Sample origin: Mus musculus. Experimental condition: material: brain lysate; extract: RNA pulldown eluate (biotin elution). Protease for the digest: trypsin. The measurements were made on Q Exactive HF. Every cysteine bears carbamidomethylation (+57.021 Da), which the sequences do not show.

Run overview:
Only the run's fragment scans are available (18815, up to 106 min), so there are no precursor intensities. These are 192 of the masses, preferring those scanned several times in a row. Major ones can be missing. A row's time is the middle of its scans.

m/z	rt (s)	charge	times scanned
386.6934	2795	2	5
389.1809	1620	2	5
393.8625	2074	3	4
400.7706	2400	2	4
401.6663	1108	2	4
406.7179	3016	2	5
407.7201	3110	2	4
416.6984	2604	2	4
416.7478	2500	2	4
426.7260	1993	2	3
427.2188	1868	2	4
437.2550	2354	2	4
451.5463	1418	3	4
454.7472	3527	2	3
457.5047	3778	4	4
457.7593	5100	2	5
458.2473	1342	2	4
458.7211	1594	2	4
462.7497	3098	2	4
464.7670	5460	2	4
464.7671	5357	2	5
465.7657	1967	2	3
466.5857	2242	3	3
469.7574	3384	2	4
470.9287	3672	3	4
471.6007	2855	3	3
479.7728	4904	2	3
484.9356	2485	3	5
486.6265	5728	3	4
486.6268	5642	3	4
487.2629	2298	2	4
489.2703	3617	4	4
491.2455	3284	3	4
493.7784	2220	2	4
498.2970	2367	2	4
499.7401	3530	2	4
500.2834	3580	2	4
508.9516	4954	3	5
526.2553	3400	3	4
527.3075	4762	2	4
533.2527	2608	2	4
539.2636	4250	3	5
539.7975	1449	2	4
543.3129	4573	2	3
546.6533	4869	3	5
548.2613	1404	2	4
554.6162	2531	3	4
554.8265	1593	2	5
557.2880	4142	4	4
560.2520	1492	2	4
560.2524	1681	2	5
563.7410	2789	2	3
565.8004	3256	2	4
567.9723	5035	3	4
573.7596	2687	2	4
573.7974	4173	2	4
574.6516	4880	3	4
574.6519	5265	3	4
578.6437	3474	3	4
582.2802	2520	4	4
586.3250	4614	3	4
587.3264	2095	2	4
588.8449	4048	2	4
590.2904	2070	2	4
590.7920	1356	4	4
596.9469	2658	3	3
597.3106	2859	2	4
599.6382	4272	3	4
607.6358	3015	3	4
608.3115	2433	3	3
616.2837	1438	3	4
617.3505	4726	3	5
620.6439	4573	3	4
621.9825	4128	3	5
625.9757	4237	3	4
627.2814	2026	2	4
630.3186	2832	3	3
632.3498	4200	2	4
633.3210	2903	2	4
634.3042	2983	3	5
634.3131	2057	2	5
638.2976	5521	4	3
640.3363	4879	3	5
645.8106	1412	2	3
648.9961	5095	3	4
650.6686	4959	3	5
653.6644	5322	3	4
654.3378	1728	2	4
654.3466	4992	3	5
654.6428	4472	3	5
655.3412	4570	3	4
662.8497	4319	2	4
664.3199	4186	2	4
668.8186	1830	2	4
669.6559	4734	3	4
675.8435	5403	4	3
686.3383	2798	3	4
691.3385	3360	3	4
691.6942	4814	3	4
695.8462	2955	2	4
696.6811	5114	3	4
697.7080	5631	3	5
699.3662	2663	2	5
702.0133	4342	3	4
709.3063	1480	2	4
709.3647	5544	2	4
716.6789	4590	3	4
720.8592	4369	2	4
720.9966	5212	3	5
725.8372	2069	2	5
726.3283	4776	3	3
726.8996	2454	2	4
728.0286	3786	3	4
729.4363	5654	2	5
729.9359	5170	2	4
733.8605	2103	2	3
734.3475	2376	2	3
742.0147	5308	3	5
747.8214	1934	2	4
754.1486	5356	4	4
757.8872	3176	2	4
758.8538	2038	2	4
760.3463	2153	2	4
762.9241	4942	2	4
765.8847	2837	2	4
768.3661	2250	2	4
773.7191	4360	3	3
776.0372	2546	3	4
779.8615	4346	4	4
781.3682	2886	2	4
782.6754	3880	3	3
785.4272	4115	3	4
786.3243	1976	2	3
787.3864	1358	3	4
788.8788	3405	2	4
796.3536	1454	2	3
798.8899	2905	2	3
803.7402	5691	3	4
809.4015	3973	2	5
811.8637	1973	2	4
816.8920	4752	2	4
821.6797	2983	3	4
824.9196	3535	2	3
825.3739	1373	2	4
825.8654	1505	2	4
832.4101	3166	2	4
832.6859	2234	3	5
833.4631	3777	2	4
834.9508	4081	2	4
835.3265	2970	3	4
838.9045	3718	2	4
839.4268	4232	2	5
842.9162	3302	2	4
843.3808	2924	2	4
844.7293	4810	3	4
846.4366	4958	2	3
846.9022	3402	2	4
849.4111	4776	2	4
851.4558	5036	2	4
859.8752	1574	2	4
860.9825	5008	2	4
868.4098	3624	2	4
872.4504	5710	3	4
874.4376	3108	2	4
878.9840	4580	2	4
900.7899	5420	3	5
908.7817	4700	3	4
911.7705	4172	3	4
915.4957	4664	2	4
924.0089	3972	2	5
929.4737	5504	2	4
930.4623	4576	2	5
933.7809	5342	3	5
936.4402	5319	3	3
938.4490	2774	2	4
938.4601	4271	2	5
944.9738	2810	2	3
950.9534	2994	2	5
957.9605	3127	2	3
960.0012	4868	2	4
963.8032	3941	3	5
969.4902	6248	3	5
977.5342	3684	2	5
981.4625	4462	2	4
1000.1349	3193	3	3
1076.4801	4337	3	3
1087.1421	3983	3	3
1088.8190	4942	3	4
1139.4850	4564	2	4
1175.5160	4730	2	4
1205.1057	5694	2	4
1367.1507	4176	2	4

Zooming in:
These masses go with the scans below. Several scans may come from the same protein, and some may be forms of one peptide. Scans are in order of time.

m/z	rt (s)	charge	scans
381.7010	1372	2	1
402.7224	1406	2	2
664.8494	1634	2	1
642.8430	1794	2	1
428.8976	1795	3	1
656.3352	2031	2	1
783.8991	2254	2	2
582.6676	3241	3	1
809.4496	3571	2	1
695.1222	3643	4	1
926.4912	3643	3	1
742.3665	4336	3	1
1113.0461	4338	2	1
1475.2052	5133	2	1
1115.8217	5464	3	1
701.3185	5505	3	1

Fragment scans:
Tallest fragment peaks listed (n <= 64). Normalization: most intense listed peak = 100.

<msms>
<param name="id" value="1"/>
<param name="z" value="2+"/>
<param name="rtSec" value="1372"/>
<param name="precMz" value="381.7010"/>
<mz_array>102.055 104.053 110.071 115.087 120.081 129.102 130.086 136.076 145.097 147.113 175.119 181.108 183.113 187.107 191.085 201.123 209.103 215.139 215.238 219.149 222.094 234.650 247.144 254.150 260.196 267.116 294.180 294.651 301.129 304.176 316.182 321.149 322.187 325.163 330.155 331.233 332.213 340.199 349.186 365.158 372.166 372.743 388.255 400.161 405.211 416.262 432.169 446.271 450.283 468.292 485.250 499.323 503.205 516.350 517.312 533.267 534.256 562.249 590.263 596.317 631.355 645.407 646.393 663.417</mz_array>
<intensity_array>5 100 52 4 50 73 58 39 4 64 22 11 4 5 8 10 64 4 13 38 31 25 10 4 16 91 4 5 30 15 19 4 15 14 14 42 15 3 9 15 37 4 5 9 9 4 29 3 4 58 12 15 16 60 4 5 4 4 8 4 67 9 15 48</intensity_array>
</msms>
Explained peaks: none made
Candidate peptides: unknown

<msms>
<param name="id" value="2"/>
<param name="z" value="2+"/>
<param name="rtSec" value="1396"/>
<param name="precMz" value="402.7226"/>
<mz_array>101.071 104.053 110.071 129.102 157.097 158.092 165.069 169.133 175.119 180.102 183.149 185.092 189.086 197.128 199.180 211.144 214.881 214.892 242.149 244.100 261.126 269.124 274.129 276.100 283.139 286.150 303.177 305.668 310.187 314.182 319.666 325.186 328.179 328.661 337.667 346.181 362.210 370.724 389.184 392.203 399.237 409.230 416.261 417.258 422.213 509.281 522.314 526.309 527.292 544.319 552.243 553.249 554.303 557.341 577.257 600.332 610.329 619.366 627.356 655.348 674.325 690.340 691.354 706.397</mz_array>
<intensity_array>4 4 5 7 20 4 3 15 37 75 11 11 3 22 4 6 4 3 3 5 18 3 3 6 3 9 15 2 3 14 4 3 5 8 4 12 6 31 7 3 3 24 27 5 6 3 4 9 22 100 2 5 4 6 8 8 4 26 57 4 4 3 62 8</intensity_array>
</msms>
Explained peaks: {"y1": 175.12, "y4": 416.26, "y5": 544.32, "y6": 691.35, "y6^2": 346.18, "b2": 261.13, "b3": 389.18, "y1-NH3": 158.09, "y4-NH3": 399.24, "y5-NH3": 527.29, "y6-CH4SO": 627.36, "y6-NH3": 674.33, "y6-CH4SO^2": 314.18, "y6-NH3^2": 337.67, "b2-CH4SO": 197.13, "b3-CH4SO": 325.19, "precursor-CH4SO^2": 370.72, "internal-AAV": 242.15, "Q immonium": 101.07, "M immonium": 104.05}
Candidate peptides: {"LM(+15.99)QAAVR": "95%"}

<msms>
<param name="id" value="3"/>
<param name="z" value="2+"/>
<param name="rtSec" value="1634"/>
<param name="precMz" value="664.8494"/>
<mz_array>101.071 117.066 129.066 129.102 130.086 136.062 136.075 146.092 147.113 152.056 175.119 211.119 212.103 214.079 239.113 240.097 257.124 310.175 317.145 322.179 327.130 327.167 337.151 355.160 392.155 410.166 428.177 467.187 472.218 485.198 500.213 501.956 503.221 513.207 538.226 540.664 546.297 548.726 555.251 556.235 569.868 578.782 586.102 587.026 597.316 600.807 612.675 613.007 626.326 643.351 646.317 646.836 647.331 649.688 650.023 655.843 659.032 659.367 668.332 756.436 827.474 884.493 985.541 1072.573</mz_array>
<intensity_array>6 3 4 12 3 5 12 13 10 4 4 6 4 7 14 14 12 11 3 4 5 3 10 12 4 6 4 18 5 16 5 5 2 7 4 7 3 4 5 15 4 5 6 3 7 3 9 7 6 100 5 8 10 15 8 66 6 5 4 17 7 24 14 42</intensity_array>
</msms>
Explained peaks: {"y1": 175.12, "y5": 546.30, "y6": 643.35, "y6^2": 322.18, "y7": 756.44, "y8": 827.47, "y9": 884.49, "y10": 985.54, "y11": 1072.57, "b2": 257.12, "y6-NH3": 626.33, "b2-H2O": 239.11, "b2-NH3": 240.10, "b3-NH3": 327.13, "b4-NH3": 428.18, "b5-NH3": 485.20, "b6-H2O": 555.25, "b6-NH3": 556.24, "b7-H2O": 668.33, "a1": 101.07, "precursor-H2O^2": 655.84, "internal-GA": 129.07, "internal-QST": 317.15}
Candidate peptides: {"QQSTGAIPATQAR": "99%"}

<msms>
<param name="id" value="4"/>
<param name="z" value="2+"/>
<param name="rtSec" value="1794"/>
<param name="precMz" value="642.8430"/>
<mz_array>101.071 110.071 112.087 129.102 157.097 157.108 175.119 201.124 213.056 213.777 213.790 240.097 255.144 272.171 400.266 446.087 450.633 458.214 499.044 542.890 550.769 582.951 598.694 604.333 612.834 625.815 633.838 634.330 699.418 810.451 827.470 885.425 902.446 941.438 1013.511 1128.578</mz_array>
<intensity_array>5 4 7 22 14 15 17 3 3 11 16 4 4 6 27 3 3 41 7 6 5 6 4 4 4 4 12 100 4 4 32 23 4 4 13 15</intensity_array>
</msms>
Explained peaks: {"y1": 175.12, "y2": 272.17, "y3": 400.27, "y6": 699.42, "y7": 827.47, "y9": 1128.58, "b3": 458.21, "b7": 885.43, "b8": 1013.51, "y1-H2O": 157.11, "y2-NH3": 255.14, "y7-NH3": 810.45, "precursor-H2O^2": 633.84, "precursor-NH3^2": 634.33, "Q immonium": 101.07, "R-NH3 immonium": 112.09}
Candidate peptides: {"RWDQGLEKPR": "99%"}

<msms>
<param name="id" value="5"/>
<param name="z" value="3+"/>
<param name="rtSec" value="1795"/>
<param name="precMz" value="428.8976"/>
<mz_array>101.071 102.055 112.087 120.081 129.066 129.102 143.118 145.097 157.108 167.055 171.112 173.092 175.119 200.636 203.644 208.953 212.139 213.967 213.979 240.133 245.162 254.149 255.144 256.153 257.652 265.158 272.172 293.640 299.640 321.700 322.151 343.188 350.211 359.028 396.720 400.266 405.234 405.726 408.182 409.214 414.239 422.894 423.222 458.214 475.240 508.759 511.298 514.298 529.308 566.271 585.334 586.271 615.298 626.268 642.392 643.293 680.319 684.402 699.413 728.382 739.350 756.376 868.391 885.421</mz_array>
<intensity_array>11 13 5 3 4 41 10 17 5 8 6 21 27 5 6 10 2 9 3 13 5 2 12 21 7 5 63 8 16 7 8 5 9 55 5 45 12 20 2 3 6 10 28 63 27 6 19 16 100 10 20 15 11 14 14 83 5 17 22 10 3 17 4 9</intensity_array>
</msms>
Same neutral mass as scan 4, in a different charge state and at about the same time. Shared peaks include that scan's b3, b7, y1, y2, y3 and y6.
Explained peaks: {"y1": 175.12, "y2": 272.17, "y3": 400.27, "y3^2": 200.64, "y4": 529.31, "y4^2": 265.16, "y5": 642.39, "y5^2": 321.70, "y6": 699.41, "y6^2": 350.21, "y7^2": 414.24, "b2": 343.19, "b3": 458.21, "b4": 586.27, "b4^2": 293.64, "b5": 643.29, "b5^2": 322.15, "b6": 756.38, "b7": 885.42, "y1-H2O": 157.11, "y2-NH3": 255.14, "y4-H2O": 511.30, "y4-H2O^2": 256.15, "y7-H2O^2": 405.23, "y7-NH3^2": 405.73, "b5-NH3": 626.27, "b6-NH3": 739.35, "b7-NH3": 868.39, "a5": 615.30, "a6": 728.38, "precursor-H2O^3": 422.89, "precursor-NH3^3": 423.22, "internal-GL-CO": 143.12, "internal-GL": 171.11, "Q immonium": 101.07, "E immonium": 102.06, "R-NH3 immonium": 112.09}
Candidate peptides: {"RWDQGLEKPR": "99%"}

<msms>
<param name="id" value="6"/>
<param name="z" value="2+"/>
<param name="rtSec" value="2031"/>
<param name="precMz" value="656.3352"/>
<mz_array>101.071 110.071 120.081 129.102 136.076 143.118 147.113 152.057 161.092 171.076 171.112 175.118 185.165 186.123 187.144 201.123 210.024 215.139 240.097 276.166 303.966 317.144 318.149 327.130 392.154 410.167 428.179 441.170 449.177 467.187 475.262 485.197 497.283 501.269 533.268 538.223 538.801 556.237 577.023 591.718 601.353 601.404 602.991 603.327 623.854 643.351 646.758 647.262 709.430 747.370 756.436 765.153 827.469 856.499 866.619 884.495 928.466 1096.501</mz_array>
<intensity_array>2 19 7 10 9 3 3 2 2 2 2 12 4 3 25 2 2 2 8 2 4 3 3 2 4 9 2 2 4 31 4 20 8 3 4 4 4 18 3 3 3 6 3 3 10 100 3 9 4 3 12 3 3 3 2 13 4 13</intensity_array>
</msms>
Against scan 3, the neutral mass is about 17.03 Da lighter. Recurring here: scan 3's y1, y6, y7, y8 and y9. Moved by the same mass: that scan's b2 to 240.10.
Explained peaks: {"y1": 175.12, "y4": 475.26, "y6": 643.35, "y7": 756.44, "y8": 827.47, "y9": 884.50, "b2": 240.10, "b3": 327.13, "b4": 428.18, "b5": 485.20, "b6": 556.24, "b4-H2O": 410.17, "b5-H2O": 467.19, "b6-H2O": 538.22, "internal-QST": 317.14, "Q immonium": 101.07}
Candidate peptides: {"(-17.03)-QQSTGAIPATQAR": "99%"}

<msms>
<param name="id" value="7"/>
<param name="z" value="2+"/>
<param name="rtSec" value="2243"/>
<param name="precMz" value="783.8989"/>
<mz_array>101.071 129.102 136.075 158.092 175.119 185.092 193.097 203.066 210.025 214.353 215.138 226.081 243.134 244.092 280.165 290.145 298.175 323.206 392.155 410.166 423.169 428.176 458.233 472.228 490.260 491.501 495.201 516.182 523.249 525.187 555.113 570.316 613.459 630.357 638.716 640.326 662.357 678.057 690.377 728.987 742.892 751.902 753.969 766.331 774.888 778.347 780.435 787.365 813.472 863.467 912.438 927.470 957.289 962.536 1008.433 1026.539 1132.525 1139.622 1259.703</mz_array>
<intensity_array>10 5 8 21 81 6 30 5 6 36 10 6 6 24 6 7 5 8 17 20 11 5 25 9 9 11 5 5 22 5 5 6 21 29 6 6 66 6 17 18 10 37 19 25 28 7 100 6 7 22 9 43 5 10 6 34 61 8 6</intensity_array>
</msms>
Explained peaks: {"y1": 175.12, "y2": 290.15, "y4": 458.23, "y7": 780.44, "y8": 927.47, "y9": 1026.54, "y10": 1139.62, "y10^2": 570.32, "y12^2": 662.36, "b2": 244.09, "b4": 428.18, "b6": 640.33, "b7": 787.37, "y1-NH3": 158.09, "y8-CH4SO": 863.47, "y9-CH4SO": 962.54, "y12-CH4SO": 1259.70, "y12-CH4SO^2": 630.36, "b2-H2O": 226.08, "b4-H2O": 410.17, "b5-H2O": 523.25, "precursor-CH4SO^2": 751.90, "precursor-H2O^2": 774.89, "internal-PS": 185.09, "internal-PSL-H2O": 280.17, "internal-PSL": 298.18, "internal-PPK": 323.21}
Candidate peptides: {"ENPSLVM(+15.99)PPKPADR": "99%"}

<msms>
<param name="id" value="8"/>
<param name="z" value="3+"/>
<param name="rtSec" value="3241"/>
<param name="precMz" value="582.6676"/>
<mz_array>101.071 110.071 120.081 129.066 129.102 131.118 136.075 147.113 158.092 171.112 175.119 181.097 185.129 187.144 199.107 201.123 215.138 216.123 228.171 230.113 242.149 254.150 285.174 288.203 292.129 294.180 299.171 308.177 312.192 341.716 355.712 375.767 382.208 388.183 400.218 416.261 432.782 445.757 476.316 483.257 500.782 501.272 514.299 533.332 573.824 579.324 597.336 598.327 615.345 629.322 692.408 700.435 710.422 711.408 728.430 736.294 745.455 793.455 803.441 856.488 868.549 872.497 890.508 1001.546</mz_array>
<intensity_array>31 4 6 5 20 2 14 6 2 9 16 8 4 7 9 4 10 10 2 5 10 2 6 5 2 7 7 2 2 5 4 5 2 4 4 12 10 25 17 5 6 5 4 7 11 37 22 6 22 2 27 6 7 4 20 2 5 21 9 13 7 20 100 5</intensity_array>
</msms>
Explained peaks: {"y1": 175.12, "y2": 288.20, "y3": 416.26, "y4": 579.32, "y5": 692.41, "y6": 793.46, "y7": 890.51, "y7^2": 445.76, "b2": 228.17, "b5": 514.30, "b6": 615.35, "b6^2": 308.18, "b7": 728.43, "b8": 856.49, "y1-NH3": 158.09, "y7-H2O": 872.50, "y8-NH3": 1001.55, "y8-H2O^2": 500.78, "y8-NH3^2": 501.27, "b3-NH3": 312.19, "b6-H2O": 597.34, "b6-H2O^2": 299.17, "b7-H2O": 710.42, "b7-NH3": 711.41, "b7-H2O^2": 355.71, "a7": 700.44, "internal-PT-CO": 171.11, "internal-PT-H2O": 181.10, "internal-TL-CO": 187.14, "internal-PT": 199.11, "internal-VT": 201.12, "internal-TL": 215.14, "internal-TQ": 230.11, "internal-LQ": 242.15, "internal-YQ": 292.13, "internal-TQGT": 388.18, "internal-QGTL": 400.22, "Q immonium": 101.07, "Y immonium": 136.08}
Candidate peptides: {"KVTQGTLQPTLYQIR": "99%"}

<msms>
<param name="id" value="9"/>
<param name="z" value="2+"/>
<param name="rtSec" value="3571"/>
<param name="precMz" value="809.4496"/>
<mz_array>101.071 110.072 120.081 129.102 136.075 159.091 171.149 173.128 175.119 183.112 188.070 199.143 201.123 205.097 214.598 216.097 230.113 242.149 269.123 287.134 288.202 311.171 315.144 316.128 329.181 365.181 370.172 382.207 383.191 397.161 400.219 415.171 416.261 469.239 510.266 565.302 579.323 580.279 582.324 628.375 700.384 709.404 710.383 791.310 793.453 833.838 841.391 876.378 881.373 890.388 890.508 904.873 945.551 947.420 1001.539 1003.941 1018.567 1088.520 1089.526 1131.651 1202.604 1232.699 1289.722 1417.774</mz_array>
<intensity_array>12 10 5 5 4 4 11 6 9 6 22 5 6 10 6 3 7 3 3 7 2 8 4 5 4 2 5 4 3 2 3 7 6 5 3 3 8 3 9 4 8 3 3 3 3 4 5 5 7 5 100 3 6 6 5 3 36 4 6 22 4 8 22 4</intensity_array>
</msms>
Relative to scan 8, this peptide measures about 128.10 Da lighter. Recurring here: that scan's y1, y2, y3, y4, y6 and y7.
Explained peaks: {"y1": 175.12, "y2": 288.20, "y3": 416.26, "y4": 579.32, "y6": 793.45, "y7": 890.51, "y8": 1018.57, "y9": 1131.65, "y10": 1232.70, "y11": 1289.72, "y12": 1417.77, "b2": 201.12, "b3": 329.18, "y8-NH3": 1001.54, "y12-H2O^2": 700.38, "b2-H2O": 183.11, "b3-H2O": 311.17, "b5-H2O": 469.24, "b6-H2O": 582.32, "b7-H2O": 710.38, "a2": 173.13, "internal-TQ": 230.11, "internal-LQ": 242.15, "internal-TQG-H2O": 269.12, "internal-TQG": 287.13, "internal-QGTL": 400.22, "Q immonium": 101.07, "Y immonium": 136.08}
Candidate peptides: {"VTQGTLQPTLYQIR": "99%"}

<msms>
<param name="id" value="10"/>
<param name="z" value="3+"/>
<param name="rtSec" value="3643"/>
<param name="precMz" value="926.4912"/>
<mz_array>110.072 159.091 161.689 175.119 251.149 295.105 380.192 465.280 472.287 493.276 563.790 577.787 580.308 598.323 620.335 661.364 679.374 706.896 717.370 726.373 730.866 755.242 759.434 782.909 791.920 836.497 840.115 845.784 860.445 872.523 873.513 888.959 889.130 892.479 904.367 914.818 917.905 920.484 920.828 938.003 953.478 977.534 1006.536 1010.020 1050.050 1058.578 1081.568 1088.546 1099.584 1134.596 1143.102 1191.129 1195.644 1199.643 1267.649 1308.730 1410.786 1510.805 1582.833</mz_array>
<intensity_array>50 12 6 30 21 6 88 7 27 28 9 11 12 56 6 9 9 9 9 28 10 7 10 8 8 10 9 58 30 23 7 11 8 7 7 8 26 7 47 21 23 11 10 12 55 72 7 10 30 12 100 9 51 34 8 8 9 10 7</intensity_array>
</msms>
Explained peaks: {"y1": 175.12, "y4": 472.29, "y7": 759.43, "y8": 872.52, "y10": 1058.58, "y11": 1195.64, "y11^2": 598.32, "y12": 1308.73, "y14": 1510.81, "y17^2": 938.00, "y18^2": 1006.54, "y19^2": 1050.05, "y20^2": 1099.58, "y21^2": 1143.10, "y22^2": 1199.64, "y23^3": 845.78, "b3": 380.19, "b4": 493.28, "b5": 580.31, "b6": 679.37, "b10^2": 577.79, "b11": 1267.65, "b14": 1582.83, "b14^2": 791.92, "b15^2": 860.45, "b16^2": 888.96, "b17^2": 953.48, "b18^2": 1010.02, "y21-NH3^2": 1134.60, "y22-NH3^2": 1191.13, "b6-H2O": 661.36, "b13-H2O^2": 726.37, "b14-H2O^2": 782.91, "b20-NH3^2": 1088.55, "a4": 465.28, "precursor-H2O^3": 920.48, "internal-HL": 251.15, "H immonium": 110.07}
Candidate peptides: {"LEHLSVSHNHLTTLHGELSSLPSLR": "99%"}

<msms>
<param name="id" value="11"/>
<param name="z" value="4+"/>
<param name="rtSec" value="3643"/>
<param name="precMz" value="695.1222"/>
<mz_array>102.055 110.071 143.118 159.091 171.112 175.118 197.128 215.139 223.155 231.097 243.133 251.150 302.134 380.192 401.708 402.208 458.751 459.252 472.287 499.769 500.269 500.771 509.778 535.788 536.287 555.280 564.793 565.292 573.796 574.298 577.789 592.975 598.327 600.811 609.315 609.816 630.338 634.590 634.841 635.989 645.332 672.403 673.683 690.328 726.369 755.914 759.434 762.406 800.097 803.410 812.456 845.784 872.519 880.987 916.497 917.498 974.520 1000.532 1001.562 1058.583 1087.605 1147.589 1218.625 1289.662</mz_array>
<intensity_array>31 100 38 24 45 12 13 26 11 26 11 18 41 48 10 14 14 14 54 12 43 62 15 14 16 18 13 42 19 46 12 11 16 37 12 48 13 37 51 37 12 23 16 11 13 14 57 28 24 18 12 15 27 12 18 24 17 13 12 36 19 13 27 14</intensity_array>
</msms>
Same neutral mass as scan 10, in a different charge state and at about the same time. Shared peaks include scan 10's b10^2, y1, y4, y7, y8, y10, y11^2 and y23^3.
Explained peaks: {"y1": 175.12, "y4": 472.29, "y6": 672.40, "y7": 759.43, "y8": 872.52, "y9": 1001.56, "y10": 1058.58, "y11^2": 598.33, "y14^2": 755.91, "y15^2": 812.46, "y16^2": 880.99, "y21^3": 762.41, "y22^3": 800.10, "y23^3": 845.78, "y23^4": 634.59, "b2": 243.13, "b3": 380.19, "b10^2": 577.79, "b16^3": 592.98, "b17^3": 635.99, "b18^3": 673.68, "b13-H2O^2": 726.37, "a2": 215.14, "E immonium": 102.06, "H immonium": 110.07, "y23^4 isotope": 634.84}
Candidate peptides: {"LEHLSVSHNHLTTLHGELSSLPSLR": "99%"}

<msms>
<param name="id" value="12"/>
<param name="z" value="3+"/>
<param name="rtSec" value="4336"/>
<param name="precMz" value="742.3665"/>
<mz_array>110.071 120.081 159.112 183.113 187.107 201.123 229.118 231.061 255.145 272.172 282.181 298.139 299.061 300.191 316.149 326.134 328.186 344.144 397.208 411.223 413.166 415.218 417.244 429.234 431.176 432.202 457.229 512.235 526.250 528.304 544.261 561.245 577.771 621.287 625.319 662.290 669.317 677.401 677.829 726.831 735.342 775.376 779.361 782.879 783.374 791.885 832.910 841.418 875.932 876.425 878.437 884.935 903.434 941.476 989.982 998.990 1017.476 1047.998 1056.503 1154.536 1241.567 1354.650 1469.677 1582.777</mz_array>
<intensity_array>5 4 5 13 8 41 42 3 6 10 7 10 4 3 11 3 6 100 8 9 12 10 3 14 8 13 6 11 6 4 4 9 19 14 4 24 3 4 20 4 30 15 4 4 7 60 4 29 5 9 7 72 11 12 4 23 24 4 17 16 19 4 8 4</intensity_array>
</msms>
Explained peaks: {"y2": 272.17, "y3": 432.20, "y4": 561.25, "y5": 662.29, "y6": 775.38, "y7": 903.43, "y8": 1017.48, "y9": 1154.54, "y9^2": 577.77, "y10": 1241.57, "y10^2": 621.29, "y11": 1354.65, "y11^2": 677.83, "y12": 1469.68, "y12^2": 735.34, "y13^2": 791.89, "y14^2": 841.42, "y15^2": 884.94, "y16^2": 941.48, "y17^2": 998.99, "y18^2": 1056.50, "b2": 229.12, "b3": 344.14, "b4": 457.23, "b5": 544.26, "y2-NH3": 255.15, "y11-NH3^2": 669.32, "y12-NH3^2": 726.83, "y13-H2O^2": 782.88, "y13-NH3^2": 783.37, "y14-NH3^2": 832.91, "y15-H2O^2": 875.93, "y15-NH3^2": 876.43, "y17-H2O^2": 989.98, "y18-NH3^2": 1048.00, "b3-H2O": 326.13, "b5-H2O": 526.25, "b6-H2O": 625.32, "a2": 201.12, "a3": 316.15, "a4": 429.23, "internal-SV-CO": 159.11, "internal-SV": 187.11, "internal-DD": 231.06, "internal-LSV-H2O": 282.18, "internal-LSV": 300.19, "internal-VLD": 328.19, "internal-DLSV": 415.22, "internal-DDLS": 431.18, "H immonium": 110.07}
Candidate peptides: {"LDDLSVLDLSHNQLTECPR": "99%"}

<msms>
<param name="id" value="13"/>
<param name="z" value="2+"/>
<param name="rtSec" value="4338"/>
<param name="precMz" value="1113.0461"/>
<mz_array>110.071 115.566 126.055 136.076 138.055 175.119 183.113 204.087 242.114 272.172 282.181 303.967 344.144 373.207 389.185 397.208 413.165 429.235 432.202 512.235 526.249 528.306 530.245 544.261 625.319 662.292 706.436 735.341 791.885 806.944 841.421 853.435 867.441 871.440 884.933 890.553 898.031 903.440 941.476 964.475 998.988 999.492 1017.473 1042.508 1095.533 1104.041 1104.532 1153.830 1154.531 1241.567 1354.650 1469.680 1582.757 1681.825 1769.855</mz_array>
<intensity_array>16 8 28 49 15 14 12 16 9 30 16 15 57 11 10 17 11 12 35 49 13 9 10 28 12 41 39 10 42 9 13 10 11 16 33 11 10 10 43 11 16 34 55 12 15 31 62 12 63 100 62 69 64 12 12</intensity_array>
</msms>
The same neutral mass as scan 12, at another charge and at about the same time. The peaks in common include that scan's y11, y12, y12^2, y13^2, y14^2, y15^2, y16^2 and y17^2.
Explained peaks: {"y1": 175.12, "y2": 272.17, "y3": 432.20, "y5": 662.29, "y7": 903.44, "y8": 1017.47, "y9": 1154.53, "y10": 1241.57, "y11": 1354.65, "y12": 1469.68, "y12^2": 735.34, "y13": 1582.76, "y13^2": 791.89, "y14": 1681.83, "y14^2": 841.42, "y15^2": 884.93, "y16^2": 941.48, "y17^2": 998.99, "b3": 344.14, "b5": 544.26, "b8": 871.44, "b5-H2O": 526.25, "b6-H2O": 625.32, "b8-H2O": 853.44, "precursor-H2O^2": 1104.04, "precursor-NH3^2": 1104.53, "internal-LDLS": 429.24, "H immonium": 110.07, "y17^2 isotope": 999.49}
Candidate peptides: {"LDDLSVLDLSHNQLTECPR": "99%"}

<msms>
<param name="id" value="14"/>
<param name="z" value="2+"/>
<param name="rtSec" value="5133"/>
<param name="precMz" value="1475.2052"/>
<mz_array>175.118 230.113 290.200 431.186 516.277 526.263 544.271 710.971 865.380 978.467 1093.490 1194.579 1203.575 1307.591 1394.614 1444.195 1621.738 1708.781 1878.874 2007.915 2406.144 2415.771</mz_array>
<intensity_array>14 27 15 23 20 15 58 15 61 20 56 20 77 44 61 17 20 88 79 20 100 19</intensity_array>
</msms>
Explained peaks: {"y1": 175.12, "y7": 865.38, "y8": 978.47, "y9": 1093.49, "y11": 1307.59, "y12": 1394.61, "y14": 1621.74, "y15": 1708.78, "y17": 1878.87, "y18": 2007.92, "y22": 2406.14, "y22^2": 1203.58, "b2": 230.11, "b4": 431.19, "b5": 544.27, "y22-H2O^2": 1194.58, "b5-H2O": 526.26, "a5": 516.28}
Candidate peptides: {"TQSNLPTSLEGLSNLSDVDLSCNDLTR": "99%"}

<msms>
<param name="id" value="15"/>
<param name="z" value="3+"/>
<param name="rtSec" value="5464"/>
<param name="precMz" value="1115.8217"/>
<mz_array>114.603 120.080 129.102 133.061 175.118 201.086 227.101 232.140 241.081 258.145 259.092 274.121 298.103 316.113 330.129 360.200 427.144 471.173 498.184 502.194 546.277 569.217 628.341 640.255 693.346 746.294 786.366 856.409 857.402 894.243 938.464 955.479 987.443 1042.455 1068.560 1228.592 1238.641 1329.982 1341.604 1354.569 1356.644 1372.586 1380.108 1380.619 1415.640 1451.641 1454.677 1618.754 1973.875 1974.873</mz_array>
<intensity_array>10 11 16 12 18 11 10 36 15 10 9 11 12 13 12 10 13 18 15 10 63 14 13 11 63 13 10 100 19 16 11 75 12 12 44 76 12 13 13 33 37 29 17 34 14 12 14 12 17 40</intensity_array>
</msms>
Explained peaks: {"y1": 175.12, "y2": 232.14, "y3": 360.20, "y4": 546.28, "y5": 693.35, "y6": 856.41, "y7": 955.48, "y8": 1068.56, "y9": 1228.59, "y10": 1356.64, "y12": 1618.75, "y15": 1973.88, "y15^2": 987.44, "y23^2": 1415.64, "b3": 316.11, "b13": 1372.59, "b3-H2O": 298.10, "b4-H2O": 427.14, "b5-H2O": 498.18, "b6-H2O": 569.22, "b7-H2O": 640.26, "b13-H2O": 1354.57, "internal-EA": 201.09, "internal-PE": 227.10, "internal-EE-H2O": 241.08, "internal-EK": 258.15, "internal-EE": 259.09, "internal-CI": 274.12, "internal-EEA": 330.13, "internal-PEED": 471.17, "internal-PEEDFQ": 746.29, "F immonium": 120.08}
Candidate peptides: {"EGEEAAAEAEEKQPEEDFQCIVYFWQGR": "98%"}

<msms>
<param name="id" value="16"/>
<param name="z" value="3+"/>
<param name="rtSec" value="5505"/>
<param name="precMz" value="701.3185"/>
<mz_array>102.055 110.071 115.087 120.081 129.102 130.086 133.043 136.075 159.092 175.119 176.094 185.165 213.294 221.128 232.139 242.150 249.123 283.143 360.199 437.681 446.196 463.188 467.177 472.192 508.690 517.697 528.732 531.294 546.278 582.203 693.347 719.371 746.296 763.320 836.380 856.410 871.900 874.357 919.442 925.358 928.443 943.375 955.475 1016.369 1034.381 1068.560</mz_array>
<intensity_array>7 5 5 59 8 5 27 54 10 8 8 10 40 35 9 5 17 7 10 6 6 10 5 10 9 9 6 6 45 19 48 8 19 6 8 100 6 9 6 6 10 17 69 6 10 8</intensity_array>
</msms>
Compared with scan 15, the neutral mass is about 1243.51 Da lighter. Recurring here: scan 15's y1, y2, y3, y4, y5, y6, y7 and y8.
Explained peaks: {"y1": 175.12, "y2": 232.14, "y3": 360.20, "y4": 546.28, "y5": 693.35, "y6": 856.41, "y7": 955.48, "y8": 1068.56, "b6": 746.30, "b7": 874.36, "b8": 1034.38, "b4-NH3": 467.18, "b5-NH3": 582.20, "b8-H2O": 1016.37, "E immonium": 102.06, "F immonium": 120.08, "C(cam) immonium": 133.04, "Y immonium": 136.08, "W immonium": 159.09}
Candidate peptides: {"QPEEDFQCIVYFWQGR": "99%"}

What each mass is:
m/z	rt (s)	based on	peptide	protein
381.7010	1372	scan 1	unassigned	-
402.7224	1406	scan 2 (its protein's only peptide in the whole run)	LM(+15.99)QAAVR	Kars1 (rests on one peptide)
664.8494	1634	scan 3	QQSTGAIPATQAR	Tom1
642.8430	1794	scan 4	RWDQGLEKPR	Flii
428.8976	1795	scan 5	RWDQGLEKPR	Flii
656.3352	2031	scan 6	(-17.03)-QQSTGAIPATQAR	Tom1
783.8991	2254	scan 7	ENPSLVM(+15.99)PPKPADR	Flii
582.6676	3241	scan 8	KVTQGTLQPTLYQIR	Flii
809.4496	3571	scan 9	VTQGTLQPTLYQIR	Flii
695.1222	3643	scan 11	LEHLSVSHNHLTTLHGELSSLPSLR	Flii
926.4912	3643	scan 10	LEHLSVSHNHLTTLHGELSSLPSLR	Flii
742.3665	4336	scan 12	LDDLSVLDLSHNQLTECPR	Flii
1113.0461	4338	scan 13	LDDLSVLDLSHNQLTECPR	Flii
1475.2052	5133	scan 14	TQSNLPTSLEGLSNLSDVDLSCNDLTR	Flii
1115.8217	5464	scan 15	EGEEAAAEAEEKQPEEDFQCIVYFWQGR	Flii
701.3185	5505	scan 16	QPEEDFQCIVYFWQGR	Flii

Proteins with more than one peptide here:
- Scans 4, 5, 7, 8, 9, 10, 11, 12, 13, 14, 15 and 16: 9 peptides of Protein flightless-1 homolog (Flii, Q9JJ28). These scans cover residues 58-82, 103-121, 211-237, 372-385, 475-484, 965-992 and 1048-1062 of its 1271 residues.